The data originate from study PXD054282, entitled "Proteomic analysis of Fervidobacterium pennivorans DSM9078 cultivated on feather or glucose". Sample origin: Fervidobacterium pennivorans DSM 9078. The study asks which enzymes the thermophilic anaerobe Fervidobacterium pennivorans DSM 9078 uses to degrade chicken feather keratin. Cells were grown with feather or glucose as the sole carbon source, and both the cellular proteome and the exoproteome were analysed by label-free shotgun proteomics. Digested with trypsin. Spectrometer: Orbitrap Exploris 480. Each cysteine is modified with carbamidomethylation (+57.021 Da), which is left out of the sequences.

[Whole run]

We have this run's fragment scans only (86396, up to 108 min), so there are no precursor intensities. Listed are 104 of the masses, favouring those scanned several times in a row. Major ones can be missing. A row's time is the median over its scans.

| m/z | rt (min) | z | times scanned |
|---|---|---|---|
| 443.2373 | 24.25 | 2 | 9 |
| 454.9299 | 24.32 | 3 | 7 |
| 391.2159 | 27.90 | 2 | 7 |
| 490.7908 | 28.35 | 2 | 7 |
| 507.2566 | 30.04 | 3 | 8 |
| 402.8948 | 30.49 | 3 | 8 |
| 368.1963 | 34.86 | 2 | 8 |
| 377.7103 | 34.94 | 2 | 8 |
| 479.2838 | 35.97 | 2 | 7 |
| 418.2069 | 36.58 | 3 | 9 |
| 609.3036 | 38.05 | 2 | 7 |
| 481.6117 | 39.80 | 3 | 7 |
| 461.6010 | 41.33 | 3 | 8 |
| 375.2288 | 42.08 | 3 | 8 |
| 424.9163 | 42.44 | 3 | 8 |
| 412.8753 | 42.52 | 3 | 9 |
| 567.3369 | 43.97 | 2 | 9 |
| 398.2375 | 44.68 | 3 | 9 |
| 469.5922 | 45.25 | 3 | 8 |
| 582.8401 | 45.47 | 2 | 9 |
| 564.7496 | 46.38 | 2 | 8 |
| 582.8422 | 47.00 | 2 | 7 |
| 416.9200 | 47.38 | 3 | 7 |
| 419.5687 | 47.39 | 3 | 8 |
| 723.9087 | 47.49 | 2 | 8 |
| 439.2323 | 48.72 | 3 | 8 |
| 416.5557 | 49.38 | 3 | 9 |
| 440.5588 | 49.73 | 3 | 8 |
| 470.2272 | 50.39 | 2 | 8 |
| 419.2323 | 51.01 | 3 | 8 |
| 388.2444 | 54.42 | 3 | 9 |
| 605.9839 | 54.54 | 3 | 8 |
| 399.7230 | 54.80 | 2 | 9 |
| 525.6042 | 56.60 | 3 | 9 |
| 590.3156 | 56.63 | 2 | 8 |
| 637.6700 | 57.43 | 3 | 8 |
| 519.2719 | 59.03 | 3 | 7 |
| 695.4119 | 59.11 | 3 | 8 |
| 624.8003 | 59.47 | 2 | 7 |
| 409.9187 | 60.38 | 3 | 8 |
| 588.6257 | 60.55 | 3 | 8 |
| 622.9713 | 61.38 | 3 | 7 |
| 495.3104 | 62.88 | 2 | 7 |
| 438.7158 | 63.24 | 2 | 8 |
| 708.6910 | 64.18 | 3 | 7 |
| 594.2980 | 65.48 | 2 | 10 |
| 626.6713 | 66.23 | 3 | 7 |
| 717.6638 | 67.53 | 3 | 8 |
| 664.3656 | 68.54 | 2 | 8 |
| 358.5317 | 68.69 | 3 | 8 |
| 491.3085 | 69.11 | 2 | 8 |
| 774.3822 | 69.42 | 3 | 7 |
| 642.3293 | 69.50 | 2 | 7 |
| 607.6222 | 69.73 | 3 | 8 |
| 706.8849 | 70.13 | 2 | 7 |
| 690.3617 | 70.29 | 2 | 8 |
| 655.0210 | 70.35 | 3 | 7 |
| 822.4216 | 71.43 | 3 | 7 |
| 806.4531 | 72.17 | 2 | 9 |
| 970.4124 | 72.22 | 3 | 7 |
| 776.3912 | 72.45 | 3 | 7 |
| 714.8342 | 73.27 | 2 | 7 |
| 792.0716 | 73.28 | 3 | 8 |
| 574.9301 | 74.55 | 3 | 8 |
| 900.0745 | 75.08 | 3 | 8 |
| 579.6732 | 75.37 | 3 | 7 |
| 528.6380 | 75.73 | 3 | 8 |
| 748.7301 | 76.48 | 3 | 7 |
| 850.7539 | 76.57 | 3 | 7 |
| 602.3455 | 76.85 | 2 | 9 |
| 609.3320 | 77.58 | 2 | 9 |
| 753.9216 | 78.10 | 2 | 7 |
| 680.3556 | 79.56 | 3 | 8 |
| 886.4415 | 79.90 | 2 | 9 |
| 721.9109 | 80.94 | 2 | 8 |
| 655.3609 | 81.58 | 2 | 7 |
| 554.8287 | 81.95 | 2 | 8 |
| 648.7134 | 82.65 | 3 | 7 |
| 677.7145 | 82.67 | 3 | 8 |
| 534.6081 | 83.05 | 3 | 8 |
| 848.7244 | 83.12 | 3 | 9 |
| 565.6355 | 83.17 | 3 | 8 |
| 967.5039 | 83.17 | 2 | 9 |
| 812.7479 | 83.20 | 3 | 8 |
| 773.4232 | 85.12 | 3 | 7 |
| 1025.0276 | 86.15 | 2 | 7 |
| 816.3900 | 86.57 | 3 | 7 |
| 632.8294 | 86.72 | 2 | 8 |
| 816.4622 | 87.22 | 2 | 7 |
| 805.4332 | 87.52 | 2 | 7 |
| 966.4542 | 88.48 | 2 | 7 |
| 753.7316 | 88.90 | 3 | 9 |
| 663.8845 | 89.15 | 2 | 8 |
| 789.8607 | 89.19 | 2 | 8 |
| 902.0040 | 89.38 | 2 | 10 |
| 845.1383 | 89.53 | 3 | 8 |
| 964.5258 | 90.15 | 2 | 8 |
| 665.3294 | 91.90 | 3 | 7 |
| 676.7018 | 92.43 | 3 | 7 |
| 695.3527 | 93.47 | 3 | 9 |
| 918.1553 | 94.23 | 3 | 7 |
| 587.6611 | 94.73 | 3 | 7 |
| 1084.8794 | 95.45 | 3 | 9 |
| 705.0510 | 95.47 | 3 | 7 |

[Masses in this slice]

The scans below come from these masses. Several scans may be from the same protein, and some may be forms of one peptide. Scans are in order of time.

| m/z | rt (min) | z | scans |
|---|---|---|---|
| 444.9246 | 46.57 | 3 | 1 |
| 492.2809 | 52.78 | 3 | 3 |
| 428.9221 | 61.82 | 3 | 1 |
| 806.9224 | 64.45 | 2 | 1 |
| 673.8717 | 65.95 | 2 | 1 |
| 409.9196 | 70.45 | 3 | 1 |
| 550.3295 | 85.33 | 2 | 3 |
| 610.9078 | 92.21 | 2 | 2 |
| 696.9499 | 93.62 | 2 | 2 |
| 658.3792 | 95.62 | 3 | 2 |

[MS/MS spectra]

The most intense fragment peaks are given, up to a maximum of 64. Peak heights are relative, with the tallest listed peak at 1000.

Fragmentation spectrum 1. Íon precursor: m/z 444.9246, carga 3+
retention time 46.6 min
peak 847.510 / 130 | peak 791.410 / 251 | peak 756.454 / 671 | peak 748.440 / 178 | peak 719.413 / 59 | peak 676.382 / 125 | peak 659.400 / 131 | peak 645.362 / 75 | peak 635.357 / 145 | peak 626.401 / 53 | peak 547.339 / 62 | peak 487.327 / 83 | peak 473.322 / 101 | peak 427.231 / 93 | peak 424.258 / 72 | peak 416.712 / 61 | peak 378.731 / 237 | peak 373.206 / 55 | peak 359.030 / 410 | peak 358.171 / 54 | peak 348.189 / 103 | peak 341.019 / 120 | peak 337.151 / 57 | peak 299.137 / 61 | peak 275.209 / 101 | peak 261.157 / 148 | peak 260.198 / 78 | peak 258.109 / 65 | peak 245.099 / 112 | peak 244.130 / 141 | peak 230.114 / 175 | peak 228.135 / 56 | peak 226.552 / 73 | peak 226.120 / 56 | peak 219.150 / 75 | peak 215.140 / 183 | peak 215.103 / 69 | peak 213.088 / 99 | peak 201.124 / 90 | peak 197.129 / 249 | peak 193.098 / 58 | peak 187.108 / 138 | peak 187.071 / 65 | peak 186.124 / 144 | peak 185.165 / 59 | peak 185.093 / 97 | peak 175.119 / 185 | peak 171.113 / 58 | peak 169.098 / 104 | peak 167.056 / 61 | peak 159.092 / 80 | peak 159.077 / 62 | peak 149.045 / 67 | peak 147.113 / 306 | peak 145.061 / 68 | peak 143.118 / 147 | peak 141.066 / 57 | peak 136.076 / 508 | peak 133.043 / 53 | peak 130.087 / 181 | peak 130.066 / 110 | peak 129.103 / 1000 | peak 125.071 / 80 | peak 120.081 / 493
Best hit: ELSGVVLCVTKK, probability 80%
Source protein: DRTGG domain-containing protein (Ferpe_1759, H9UE69), if the peptide is right
Annotation: 147.113 y1 +K, 275.209 y2 +K, 635.357 y5 +CVT, 748.440 y6 +L, 847.510 y7 +V, 424.258 y7++, 129.103 y1-H2O, 130.087 y1-NH3, 215.140 a2, 133.043 C(cam) immonium

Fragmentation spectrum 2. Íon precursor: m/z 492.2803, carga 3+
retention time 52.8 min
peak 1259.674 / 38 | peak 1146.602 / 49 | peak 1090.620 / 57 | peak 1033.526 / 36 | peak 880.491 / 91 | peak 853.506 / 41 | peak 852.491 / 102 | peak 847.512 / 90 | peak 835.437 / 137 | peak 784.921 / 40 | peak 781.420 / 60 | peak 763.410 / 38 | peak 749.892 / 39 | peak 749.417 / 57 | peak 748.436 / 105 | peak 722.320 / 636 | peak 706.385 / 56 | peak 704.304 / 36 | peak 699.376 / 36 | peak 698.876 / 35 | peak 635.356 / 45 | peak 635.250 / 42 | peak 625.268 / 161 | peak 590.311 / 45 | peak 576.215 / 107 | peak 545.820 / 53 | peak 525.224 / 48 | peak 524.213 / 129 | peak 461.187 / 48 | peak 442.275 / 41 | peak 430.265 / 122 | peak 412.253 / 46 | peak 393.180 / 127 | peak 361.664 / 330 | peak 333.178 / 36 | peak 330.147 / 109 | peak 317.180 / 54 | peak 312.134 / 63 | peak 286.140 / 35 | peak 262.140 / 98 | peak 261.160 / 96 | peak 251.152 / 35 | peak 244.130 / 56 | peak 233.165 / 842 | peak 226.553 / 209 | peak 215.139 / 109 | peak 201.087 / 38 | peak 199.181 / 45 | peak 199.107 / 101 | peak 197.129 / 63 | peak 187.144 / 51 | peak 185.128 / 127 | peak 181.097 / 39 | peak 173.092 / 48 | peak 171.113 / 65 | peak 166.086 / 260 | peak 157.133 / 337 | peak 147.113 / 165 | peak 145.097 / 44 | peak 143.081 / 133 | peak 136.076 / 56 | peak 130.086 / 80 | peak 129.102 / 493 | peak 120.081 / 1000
Best hit: AAELSGVVLCVTKK, probability 90%
Source protein: DRTGG domain-containing protein (Ferpe_1759, H9UE69)
Annotation: 147.113 y1 +K, 635.356 y5, 748.436 y6 +L, 847.512 y7 +V, 1090.620 y10 +SGV, 545.820 y10++, 143.081 b2 +AA, 129.102 y1-H2O, 130.086 y1-NH3, 244.130 a3

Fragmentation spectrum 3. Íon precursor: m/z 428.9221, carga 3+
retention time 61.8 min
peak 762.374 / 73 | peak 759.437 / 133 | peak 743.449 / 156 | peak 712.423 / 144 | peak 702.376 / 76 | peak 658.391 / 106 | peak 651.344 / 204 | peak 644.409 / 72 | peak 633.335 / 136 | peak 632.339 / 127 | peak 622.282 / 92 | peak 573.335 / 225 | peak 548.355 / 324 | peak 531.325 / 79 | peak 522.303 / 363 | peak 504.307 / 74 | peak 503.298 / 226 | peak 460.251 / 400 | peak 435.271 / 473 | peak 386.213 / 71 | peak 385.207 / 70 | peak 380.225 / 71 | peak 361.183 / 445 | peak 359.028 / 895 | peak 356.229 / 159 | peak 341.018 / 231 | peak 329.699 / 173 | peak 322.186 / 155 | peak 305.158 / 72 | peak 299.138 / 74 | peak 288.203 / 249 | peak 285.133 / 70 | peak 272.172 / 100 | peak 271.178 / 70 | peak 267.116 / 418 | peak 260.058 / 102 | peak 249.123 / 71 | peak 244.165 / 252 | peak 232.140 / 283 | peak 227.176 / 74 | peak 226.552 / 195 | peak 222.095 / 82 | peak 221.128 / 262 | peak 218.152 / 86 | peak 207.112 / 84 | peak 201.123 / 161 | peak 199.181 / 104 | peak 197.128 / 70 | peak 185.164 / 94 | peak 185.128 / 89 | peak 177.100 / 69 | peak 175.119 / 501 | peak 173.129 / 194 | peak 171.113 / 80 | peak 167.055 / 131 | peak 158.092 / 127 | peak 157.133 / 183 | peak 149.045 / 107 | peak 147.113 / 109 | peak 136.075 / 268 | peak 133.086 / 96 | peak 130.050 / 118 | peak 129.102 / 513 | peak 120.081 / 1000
Best hit: LKEVLELVEGR, probability 99%
Source protein: DRTGG domain-containing protein (Ferpe_1759, H9UE69)
Annotation: 175.119 y1 +R, 232.140 y2 +G, 361.183 y3 +E, 460.251 y4 +V, 573.335 y5 +L, 702.376 y6 +E, 712.423 b6, 158.092 y1-NH3
Looks chimeric with: KGLGFEESFLR, charge 3, m/z 428.23; its peaks: 288.203 y2, 356.229 b4, 435.271 y3, 503.298 b5, 522.303 y4, 632.339 b6, 651.344 y5

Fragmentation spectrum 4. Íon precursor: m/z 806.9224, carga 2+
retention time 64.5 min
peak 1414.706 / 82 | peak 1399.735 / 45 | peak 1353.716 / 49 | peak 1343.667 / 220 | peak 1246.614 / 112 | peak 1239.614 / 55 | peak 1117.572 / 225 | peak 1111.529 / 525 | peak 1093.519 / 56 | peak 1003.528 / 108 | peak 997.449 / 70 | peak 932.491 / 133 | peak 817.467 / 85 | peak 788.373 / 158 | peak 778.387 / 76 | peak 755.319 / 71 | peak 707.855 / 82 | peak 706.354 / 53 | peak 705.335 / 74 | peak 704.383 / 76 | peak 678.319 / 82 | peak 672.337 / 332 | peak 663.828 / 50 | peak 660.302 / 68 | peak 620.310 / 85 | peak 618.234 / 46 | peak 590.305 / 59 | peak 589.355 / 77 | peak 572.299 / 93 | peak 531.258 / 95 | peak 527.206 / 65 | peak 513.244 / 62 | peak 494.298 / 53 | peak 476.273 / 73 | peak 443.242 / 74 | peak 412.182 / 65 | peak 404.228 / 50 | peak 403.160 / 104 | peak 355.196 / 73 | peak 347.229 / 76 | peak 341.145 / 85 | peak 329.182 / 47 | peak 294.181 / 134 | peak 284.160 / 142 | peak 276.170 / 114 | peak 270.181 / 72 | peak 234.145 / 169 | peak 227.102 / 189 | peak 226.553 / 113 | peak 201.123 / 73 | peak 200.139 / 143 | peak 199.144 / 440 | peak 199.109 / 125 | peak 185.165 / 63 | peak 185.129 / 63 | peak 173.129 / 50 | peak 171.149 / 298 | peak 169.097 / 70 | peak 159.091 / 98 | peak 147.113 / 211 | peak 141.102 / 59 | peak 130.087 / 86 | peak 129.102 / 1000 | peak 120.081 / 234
Best hit: VVAPENADLDIEISK, probability 99%
Source protein: DRTGG domain-containing protein (Ferpe_1759, H9UE69)
Annotation: 147.113 y1 +K, 234.145 y2 +S, 347.229 y3 +I, 476.273 y4 +E, 589.355 y5 +I, 704.383 y6 +D, 817.467 y7 +L, 932.491 y8 +D, 1003.528 y9 +A, 1117.572 y10 +N, 1246.614 y11 +E, 1343.667 y12 +P, 672.337 y12++, 1414.706 y13 +A, 707.855 y13++, 199.144 b2 +VV, 270.181 b3 +A, 129.102 y1-H2O, 130.087 y1-NH3, 663.828 y12-NH3++, 171.149 a2, 341.145 PEN internal, 412.182 APEN internal, 527.206 PENAD internal

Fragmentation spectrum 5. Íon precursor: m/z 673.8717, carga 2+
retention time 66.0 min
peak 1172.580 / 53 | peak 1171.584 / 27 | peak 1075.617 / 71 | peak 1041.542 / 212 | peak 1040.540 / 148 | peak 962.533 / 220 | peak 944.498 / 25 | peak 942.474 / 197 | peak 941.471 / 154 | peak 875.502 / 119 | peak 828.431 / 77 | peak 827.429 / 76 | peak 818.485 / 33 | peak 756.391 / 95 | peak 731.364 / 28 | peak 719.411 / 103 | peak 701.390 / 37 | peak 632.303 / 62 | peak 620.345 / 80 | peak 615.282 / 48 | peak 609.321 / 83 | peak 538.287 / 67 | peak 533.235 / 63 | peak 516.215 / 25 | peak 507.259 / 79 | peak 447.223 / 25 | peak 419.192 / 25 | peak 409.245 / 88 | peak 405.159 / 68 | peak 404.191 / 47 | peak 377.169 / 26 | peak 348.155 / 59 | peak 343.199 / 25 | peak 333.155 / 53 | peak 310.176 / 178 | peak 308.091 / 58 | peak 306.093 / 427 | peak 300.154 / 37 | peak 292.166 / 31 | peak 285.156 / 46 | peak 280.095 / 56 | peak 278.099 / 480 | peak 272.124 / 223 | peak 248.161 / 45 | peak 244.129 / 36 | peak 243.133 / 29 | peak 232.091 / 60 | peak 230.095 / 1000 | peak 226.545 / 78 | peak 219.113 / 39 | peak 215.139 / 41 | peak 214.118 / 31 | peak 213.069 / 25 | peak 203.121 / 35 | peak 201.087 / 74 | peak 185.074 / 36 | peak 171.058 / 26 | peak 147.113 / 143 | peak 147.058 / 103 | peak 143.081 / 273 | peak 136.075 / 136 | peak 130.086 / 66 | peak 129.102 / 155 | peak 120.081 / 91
Compared with scan 2, the neutral mass is about 128.09 Da lighter. The peaks in common include scan 2's b2 and y1. Moved by the same mass: that scan's y5 to 507.259 (y4 here), y6 to 620.345 (y5 here), y7 to 719.411 (y6 here), y10 to 962.533 (y9 here).
Best hit: AAELSGVVLCVTK, probability 99%
Source protein: DRTGG domain-containing protein (Ferpe_1759, H9UE69)
Annotation: 147.113 y1 +K, 248.161 y2 +T, 507.259 y4 +CV, 620.345 y5 +L, 719.411 y6 +V, 818.485 y7 +V, 875.502 y8 +G, 962.533 y9 +S, 1075.617 y10 +L, 143.081 b2 +AA, 272.124 b3 +E, 129.102 y1-H2O, 130.086 y1-NH3, 244.129 a3, 343.199 SGVV internal

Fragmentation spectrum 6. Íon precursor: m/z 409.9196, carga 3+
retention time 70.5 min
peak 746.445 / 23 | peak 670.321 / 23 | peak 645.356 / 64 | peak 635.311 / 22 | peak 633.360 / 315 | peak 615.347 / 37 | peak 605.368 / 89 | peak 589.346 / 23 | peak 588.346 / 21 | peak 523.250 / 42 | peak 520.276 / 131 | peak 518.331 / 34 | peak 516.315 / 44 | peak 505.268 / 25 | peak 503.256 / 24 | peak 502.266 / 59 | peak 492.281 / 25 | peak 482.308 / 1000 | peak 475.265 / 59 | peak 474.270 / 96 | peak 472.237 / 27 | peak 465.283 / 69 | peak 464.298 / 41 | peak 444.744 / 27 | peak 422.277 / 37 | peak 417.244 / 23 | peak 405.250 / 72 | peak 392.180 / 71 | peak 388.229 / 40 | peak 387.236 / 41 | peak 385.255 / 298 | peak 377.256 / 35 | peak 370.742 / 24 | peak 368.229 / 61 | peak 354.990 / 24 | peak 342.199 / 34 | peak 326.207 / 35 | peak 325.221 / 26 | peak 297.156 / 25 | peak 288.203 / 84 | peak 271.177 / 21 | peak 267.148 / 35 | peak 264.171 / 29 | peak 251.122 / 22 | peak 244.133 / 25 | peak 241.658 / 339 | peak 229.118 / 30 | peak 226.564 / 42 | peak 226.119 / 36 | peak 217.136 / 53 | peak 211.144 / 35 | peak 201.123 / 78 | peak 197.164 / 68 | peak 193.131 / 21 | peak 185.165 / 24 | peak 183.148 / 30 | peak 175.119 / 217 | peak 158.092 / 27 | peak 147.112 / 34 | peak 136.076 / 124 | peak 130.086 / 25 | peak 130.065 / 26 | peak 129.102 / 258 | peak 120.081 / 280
Best hit: KYLDLIPPLR, probability 99%
Source protein: 5'-nucleotidase/2',3'-cyclic phosphodiesterase-like hydrolase (Ferpe_1001, H9UC67)
Annotation: 175.119 y1 +R, 288.203 y2 +L, 385.255 y3 +P, 193.131 y3++, 482.308 y4 +P, 241.658 y4++, 405.250 b3 +KYL, 520.276 b4 +D, 633.360 b5 +L, 746.445 b6 +I, 158.092 y1-NH3, 271.177 y2-NH3, 368.229 y3-NH3, 464.298 y4-H2O, 465.283 y4-NH3, 387.236 b3-H2O, 502.266 b4-H2O, 615.347 b5-H2O, 264.171 a2, 377.256 a3, 492.281 a4, 605.368 a5, 183.148 IP-CO internal, 201.123 LD-CO internal, 211.144 IP internal, 229.118 LD internal, 392.180 YLD internal, 505.268 YLDL internal, 136.076 Y immonium

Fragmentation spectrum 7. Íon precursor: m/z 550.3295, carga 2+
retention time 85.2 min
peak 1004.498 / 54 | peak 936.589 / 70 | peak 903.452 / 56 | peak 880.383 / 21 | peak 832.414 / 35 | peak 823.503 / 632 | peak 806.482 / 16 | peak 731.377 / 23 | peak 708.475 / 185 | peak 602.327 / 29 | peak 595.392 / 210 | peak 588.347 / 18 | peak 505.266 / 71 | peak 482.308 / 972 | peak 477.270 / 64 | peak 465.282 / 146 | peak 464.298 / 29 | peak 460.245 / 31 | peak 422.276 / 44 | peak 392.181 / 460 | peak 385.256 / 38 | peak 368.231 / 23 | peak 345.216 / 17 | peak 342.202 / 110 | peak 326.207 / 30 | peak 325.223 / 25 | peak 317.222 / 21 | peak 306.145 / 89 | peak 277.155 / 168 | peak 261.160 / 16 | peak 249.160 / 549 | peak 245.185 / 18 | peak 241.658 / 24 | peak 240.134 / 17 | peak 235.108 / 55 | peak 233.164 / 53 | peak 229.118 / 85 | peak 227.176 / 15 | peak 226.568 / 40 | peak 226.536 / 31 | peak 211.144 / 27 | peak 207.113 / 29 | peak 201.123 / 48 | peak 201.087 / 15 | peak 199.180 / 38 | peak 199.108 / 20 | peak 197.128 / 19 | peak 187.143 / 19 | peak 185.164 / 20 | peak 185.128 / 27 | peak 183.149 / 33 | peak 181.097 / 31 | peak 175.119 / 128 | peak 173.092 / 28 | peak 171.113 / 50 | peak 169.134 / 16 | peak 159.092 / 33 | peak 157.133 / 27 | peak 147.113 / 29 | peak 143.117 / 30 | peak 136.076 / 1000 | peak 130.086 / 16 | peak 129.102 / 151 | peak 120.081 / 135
Against scan 6, the neutral mass is about 128.09 Da lighter. Recurring here: that scan's y1, y3, y4 and y4++. Moved by the same mass: that scan's b3 to 277.155 (b2 here), b4 to 392.181 (b3 here), b5 to 505.266 (b4 here).
Best hit: YLDLIPPLR, probability 99%
Source protein: 5'-nucleotidase/2',3'-cyclic phosphodiesterase-like hydrolase (Ferpe_1001, H9UC67)
Annotation: 175.119 y1 +R, 385.256 y3 +PL, 482.308 y4 +P, 241.658 y4++, 595.392 y5 +I, 708.475 y6 +L, 823.503 y7 +D, 936.589 y8 +L, 277.155 b2 +YL, 392.181 b3 +D, 505.266 b4 +L, 368.231 y3-NH3, 464.298 y4-H2O, 465.282 y4-NH3, 806.482 y7-NH3, 249.160 a2, 477.270 a4, 183.149 IP-CO internal, 199.180 LI-CO internal, 201.123 LD-CO internal, 211.144 IP internal, 227.176 LI internal, 229.118 LD internal, 342.202 LDL internal, 136.076 Y immonium

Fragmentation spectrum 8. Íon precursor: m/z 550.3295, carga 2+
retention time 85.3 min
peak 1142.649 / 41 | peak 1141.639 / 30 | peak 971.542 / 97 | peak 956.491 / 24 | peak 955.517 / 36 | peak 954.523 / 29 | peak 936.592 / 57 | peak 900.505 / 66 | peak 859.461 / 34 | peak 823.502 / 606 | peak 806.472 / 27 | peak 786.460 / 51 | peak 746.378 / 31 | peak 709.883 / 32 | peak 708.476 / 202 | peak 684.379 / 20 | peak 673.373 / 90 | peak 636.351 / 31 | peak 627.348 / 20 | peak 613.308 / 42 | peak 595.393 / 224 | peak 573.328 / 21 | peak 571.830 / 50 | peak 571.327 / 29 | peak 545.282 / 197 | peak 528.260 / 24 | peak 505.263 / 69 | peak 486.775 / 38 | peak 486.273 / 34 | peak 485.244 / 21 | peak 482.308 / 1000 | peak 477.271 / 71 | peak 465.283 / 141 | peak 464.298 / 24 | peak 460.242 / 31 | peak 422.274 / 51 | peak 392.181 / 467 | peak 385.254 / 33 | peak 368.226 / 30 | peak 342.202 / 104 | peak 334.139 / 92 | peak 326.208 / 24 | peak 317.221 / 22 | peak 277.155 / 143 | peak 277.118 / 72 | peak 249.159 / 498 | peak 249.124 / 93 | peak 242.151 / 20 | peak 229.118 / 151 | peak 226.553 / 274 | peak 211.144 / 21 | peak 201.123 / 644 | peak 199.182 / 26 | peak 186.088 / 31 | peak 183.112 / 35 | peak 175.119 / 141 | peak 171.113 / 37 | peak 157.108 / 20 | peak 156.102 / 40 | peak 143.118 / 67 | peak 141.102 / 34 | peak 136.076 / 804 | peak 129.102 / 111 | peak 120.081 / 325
Same precursor as scan 7 and at about the same time. Shared peaks include that scan's b4, y1, y3, y4, y5, y6, y7 and y8.
Best hit: YLDLIPPLR, probability 99%
Source protein: 5'-nucleotidase/2',3'-cyclic phosphodiesterase-like hydrolase (Ferpe_1001, H9UC67)
Annotation: 175.119 y1 +R, 385.254 y3 +PL, 482.308 y4 +P, 595.393 y5 +I, 708.476 y6 +L, 823.502 y7 +D, 936.592 y8 +L, 277.155 b2 +YL, 392.181 b3 +D, 505.263 b4 +L, 157.108 y1-H2O, 368.226 y3-NH3, 464.298 y4-H2O, 465.283 y4-NH3, 806.472 y7-NH3, 249.159 a2, 477.271 a4, 211.144 IP internal, 342.202 LDL internal, 136.076 Y immonium
Looks chimeric with: DIFEGIANIKPSWR, charge 3, m/z 549.29; its peaks: 229.118 b2, 545.282 y4, 673.373 y5, 786.460 y6, 900.505 y7, 971.542 y8

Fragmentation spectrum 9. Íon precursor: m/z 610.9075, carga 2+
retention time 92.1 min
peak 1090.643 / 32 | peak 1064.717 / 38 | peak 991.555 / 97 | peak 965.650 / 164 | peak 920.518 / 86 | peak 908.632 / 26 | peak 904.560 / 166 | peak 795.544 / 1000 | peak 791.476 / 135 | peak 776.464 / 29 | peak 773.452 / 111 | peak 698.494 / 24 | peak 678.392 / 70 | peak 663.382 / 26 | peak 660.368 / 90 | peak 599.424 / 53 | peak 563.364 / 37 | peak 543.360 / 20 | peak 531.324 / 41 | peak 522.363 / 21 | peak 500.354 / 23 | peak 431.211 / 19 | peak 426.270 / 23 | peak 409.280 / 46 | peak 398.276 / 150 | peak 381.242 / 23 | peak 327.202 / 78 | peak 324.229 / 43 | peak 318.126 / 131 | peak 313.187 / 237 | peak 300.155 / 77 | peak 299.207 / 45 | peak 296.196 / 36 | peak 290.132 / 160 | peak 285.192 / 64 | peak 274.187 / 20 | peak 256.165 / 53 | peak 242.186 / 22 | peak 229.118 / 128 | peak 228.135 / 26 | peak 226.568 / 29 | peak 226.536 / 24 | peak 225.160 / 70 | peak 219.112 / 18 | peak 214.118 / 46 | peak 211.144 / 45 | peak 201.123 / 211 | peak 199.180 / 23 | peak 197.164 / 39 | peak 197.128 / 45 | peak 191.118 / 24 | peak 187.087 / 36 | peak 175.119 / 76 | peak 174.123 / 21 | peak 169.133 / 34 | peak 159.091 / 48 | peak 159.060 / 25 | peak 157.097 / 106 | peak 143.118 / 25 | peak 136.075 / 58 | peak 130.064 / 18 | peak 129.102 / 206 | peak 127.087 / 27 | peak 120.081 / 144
Best hit: GVVGIPVVLIVR, probability 99%
Source protein: DRTGG domain-containing protein (Ferpe_1759, H9UE69)
Annotation: 175.119 y1 +R, 274.187 y2 +V, 500.354 y4 +LI, 599.424 y5 +V, 698.494 y6 +V, 795.544 y7 +P, 398.276 y7++, 908.632 y8 +I, 965.650 y9 +G, 1064.717 y10 +V, 157.097 b2 +GV, 256.165 b3 +V, 313.187 b4 +G, 426.270 b5 +I, 129.102 a2, 285.192 a4, 169.133 PV-CO internal, 197.128 PV internal, 211.144 IP internal, 296.196 PVV internal, 409.280 IPVV internal, 522.363 PVVLI internal

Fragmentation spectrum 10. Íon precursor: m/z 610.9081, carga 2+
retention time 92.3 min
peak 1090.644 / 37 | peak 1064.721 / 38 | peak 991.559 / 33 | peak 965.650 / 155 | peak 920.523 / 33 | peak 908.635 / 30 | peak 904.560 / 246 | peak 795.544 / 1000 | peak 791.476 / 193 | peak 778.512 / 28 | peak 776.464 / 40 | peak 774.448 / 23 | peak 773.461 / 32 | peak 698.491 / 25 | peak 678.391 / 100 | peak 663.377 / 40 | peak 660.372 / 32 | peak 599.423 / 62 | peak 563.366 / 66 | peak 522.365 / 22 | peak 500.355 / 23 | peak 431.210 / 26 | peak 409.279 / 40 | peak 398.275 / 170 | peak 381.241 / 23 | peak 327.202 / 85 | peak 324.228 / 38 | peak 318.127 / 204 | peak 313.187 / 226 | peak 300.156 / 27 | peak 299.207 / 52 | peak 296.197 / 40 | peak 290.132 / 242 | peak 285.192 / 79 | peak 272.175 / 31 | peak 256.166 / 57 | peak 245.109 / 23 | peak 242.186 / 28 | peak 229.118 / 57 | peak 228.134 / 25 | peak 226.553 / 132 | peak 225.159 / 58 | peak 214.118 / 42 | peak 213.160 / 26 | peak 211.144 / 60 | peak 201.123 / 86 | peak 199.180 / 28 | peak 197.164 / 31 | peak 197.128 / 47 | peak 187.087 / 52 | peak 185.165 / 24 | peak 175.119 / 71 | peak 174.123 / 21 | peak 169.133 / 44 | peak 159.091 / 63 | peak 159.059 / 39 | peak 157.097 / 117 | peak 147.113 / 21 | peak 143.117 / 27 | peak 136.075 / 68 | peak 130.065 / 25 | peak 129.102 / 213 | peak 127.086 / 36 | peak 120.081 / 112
The same precursor as scan 9 and at about the same time. Recurring here: scan 9's y4, y5, y6, y7, y7++, y8, y9 and y10.
Best hit: GVVGIPVVLIVR, probability 99%
Source protein: DRTGG domain-containing protein (Ferpe_1759, H9UE69)
Annotation: 175.119 y1 +R, 500.355 y4 +LIV, 599.423 y5 +V, 698.491 y6 +V, 795.544 y7 +P, 398.275 y7++, 908.635 y8 +I, 965.650 y9 +G, 1064.721 y10 +V, 157.097 b2 +GV, 256.166 b3 +V, 313.187 b4 +G, 778.512 y7-NH3, 129.102 a2, 285.192 a4, 169.133 PV-CO internal, 185.165 VL-CO internal, 197.128 PV internal, 211.144 IP internal, 213.160 VL internal, 296.197 PVV internal, 409.279 IPVV internal, 522.365 PVVLI internal

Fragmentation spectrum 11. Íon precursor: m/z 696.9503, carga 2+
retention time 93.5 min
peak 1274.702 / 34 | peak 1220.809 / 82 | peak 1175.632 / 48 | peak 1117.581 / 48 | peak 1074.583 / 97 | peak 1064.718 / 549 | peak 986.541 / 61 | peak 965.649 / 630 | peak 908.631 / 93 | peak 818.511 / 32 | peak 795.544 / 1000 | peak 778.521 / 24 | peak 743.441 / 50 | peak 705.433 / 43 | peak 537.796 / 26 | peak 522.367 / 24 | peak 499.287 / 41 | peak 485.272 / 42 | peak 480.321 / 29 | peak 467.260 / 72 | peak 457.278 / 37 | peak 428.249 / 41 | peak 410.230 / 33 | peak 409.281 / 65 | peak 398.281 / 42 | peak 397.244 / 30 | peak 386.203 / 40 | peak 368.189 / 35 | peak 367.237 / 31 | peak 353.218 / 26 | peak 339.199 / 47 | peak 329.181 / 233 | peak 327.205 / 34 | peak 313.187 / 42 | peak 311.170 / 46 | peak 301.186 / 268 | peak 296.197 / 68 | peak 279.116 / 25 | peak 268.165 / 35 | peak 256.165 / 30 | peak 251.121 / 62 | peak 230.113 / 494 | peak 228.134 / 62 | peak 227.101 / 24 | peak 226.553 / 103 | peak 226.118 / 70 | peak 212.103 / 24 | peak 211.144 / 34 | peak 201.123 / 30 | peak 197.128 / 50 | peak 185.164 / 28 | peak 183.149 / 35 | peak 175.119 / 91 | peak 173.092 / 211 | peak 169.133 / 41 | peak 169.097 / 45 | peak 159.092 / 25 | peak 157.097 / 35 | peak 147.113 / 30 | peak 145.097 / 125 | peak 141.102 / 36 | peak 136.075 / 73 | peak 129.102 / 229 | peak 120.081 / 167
Compared with scan 10, the neutral mass is about 172.08 Da heavier. The peaks in common include scan 10's y1, y7, y8, y9 and y10. Moved by the same mass: scan 10's b2 to 329.181 (b4 here), b3 to 428.249 (b5 here), b4 to 485.272 (b6 here).
Best hit: TAGVVGIPVVLIVR, probability 99%
Source protein: DRTGG domain-containing protein (Ferpe_1759, H9UE69)
Annotation: 175.119 y1 +R, 795.544 y7, 908.631 y8 +I, 965.649 y9 +G, 1064.718 y10 +V, 1220.809 y12 +GV, 173.092 b2 +TA, 230.113 b3 +G, 329.181 b4 +V, 428.249 b5 +V, 485.272 b6 +G, 778.521 y7-NH3, 212.103 b3-H2O, 311.170 b4-H2O, 467.260 b6-H2O, 145.097 a2, 301.186 a4, 457.278 a6, 129.102 GV-CO internal, 157.097 GV internal, 169.133 PV-CO internal, 183.149 IP-CO internal, 197.128 PV internal, 211.144 IP internal, 228.134 AGV internal, 256.165 GVV internal, 268.165 GIP internal, 296.197 PVV internal, 313.187 GVVG internal, 327.205 AGVV internal, 367.237 VGIP internal, 409.281 IPVV internal, 522.367 PVVLI internal

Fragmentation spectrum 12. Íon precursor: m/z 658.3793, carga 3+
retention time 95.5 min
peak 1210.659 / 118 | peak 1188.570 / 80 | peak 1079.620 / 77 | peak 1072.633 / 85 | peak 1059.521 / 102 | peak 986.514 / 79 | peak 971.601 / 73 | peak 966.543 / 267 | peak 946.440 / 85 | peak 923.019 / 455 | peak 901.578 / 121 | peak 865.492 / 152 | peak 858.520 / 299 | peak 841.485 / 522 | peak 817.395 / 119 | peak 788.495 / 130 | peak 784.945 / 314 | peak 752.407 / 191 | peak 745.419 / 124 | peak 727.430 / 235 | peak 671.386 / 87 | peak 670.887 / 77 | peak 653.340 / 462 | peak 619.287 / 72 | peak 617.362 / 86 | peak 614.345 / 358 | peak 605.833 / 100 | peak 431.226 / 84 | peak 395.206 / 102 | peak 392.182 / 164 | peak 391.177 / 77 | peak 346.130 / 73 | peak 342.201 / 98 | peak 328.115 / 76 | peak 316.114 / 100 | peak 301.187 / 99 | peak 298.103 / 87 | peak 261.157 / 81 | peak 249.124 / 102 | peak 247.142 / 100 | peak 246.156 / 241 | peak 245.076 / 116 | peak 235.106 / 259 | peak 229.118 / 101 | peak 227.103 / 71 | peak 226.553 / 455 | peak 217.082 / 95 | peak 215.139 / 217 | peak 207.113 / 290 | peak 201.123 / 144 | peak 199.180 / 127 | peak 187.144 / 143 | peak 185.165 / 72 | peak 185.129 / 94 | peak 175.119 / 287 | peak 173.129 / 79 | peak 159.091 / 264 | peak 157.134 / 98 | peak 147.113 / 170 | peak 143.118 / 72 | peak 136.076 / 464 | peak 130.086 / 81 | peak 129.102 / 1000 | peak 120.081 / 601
Best hit: KYLDLIPPLRELFEAR, probability 99%
Source protein: 5'-nucleotidase/2',3'-cyclic phosphodiesterase-like hydrolase (Ferpe_1001, H9UC67)
Annotation: 175.119 y1 +R, 246.156 y2 +A, 614.345 y10++, 670.887 y11++ +I, 727.430 y12++ +L, 784.945 y13++ +D, 841.485 y14++ +L, 923.019 y15++ +Y, 1210.659 y10-NH3, 605.833 y10-NH3++, 342.201 LDL internal, 392.182 YLD internal, 120.081 F immonium, 136.076 Y immonium, 671.386 y11++ 13C

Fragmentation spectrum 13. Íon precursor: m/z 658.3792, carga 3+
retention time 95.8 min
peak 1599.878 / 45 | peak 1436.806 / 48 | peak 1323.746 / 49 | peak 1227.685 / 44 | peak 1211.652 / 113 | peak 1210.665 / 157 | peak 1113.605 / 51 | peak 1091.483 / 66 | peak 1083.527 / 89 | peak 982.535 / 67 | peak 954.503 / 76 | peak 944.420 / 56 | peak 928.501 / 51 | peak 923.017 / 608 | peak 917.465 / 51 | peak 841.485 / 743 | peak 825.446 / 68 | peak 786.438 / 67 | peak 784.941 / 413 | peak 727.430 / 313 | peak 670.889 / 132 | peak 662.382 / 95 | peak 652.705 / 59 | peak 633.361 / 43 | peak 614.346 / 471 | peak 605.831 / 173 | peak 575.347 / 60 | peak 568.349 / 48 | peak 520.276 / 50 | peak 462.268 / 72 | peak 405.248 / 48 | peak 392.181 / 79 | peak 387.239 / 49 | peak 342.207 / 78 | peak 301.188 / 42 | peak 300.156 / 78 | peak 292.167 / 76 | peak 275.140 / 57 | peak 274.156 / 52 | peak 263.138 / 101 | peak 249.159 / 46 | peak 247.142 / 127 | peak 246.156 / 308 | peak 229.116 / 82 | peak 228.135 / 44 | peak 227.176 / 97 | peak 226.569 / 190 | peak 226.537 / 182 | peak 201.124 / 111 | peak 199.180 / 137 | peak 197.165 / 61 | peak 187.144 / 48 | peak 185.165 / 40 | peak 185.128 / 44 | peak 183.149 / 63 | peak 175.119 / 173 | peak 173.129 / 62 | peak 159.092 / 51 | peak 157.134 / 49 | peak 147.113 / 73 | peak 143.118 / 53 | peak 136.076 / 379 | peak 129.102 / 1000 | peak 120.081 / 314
The same precursor as scan 12 and at about the same time. The peaks in common include that scan's y1, y2, y10++, y11++, y12++, y13++, y14++ and y15++.
Best hit: KYLDLIPPLRELFEAR, probability 99%
Source protein: 5'-nucleotidase/2',3'-cyclic phosphodiesterase-like hydrolase (Ferpe_1001, H9UC67)
Annotation: 175.119 y1 +R, 246.156 y2 +A, 1227.685 y10, 614.346 y10++, 670.889 y11++ +I, 727.430 y12++ +L, 784.941 y13++ +D, 841.485 y14++ +L, 923.017 y15++ +Y, 292.167 b2 +KY, 405.248 b3 +L, 520.276 b4 +D, 633.361 b5 +L, 1113.605 y9-NH3, 1210.665 y10-NH3, 605.831 y10-NH3++, 1323.746 y11-NH3, 274.156 b2-H2O, 275.140 b2-NH3, 387.239 b3-H2O, 462.268 b8-NH3++, 652.705 precursor-NH3+++, 199.180 LI-CO internal, 227.176 LI internal, 392.181 YLD internal, 120.081 F immonium, 136.076 Y immonium

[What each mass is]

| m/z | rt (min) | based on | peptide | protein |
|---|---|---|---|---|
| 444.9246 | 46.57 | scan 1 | ELSGVVLCVTKK (uncertain) | DRTGG domain-containing protein (H9UE69), if the peptide is right |
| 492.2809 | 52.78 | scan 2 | AAELSGVVLCVTKK | DRTGG domain-containing protein (H9UE69) |
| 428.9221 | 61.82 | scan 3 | LKEVLELVEGR | DRTGG domain-containing protein (H9UE69) |
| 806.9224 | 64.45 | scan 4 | VVAPENADLDIEISK | DRTGG domain-containing protein (H9UE69) |
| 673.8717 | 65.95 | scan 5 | AAELSGVVLCVTK | DRTGG domain-containing protein (H9UE69) |
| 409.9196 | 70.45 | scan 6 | KYLDLIPPLR | 5'-nucleotidase/2',3'-cyclic phosphodiesterase-like hydrolase (H9UC67) |
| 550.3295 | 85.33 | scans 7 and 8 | YLDLIPPLR | 5'-nucleotidase/2',3'-cyclic phosphodiesterase-like hydrolase (H9UC67) |
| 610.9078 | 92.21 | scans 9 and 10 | GVVGIPVVLIVR | DRTGG domain-containing protein (H9UE69) |
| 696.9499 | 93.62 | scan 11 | TAGVVGIPVVLIVR | DRTGG domain-containing protein (H9UE69) |
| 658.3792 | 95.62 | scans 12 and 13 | KYLDLIPPLRELFEAR | 5'-nucleotidase/2',3'-cyclic phosphodiesterase-like hydrolase (H9UC67) |

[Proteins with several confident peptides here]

- Scans 2, 3, 4, 5, 9, 10 and 11: 6 peptides of DRTGG domain-containing protein (Ferpe_1759, H9UE69). These scans cover residues 3-28, 60-73 and 84-97 of its 118 residues. Scan 1 may belong here too.
- Scans 6, 7, 8, 12 and 13: 3 peptides of 5'-nucleotidase/2',3'-cyclic phosphodiesterase-like hydrolase (Ferpe_1001, H9UC67). These scans cover residues 584-599 of its 599 residues.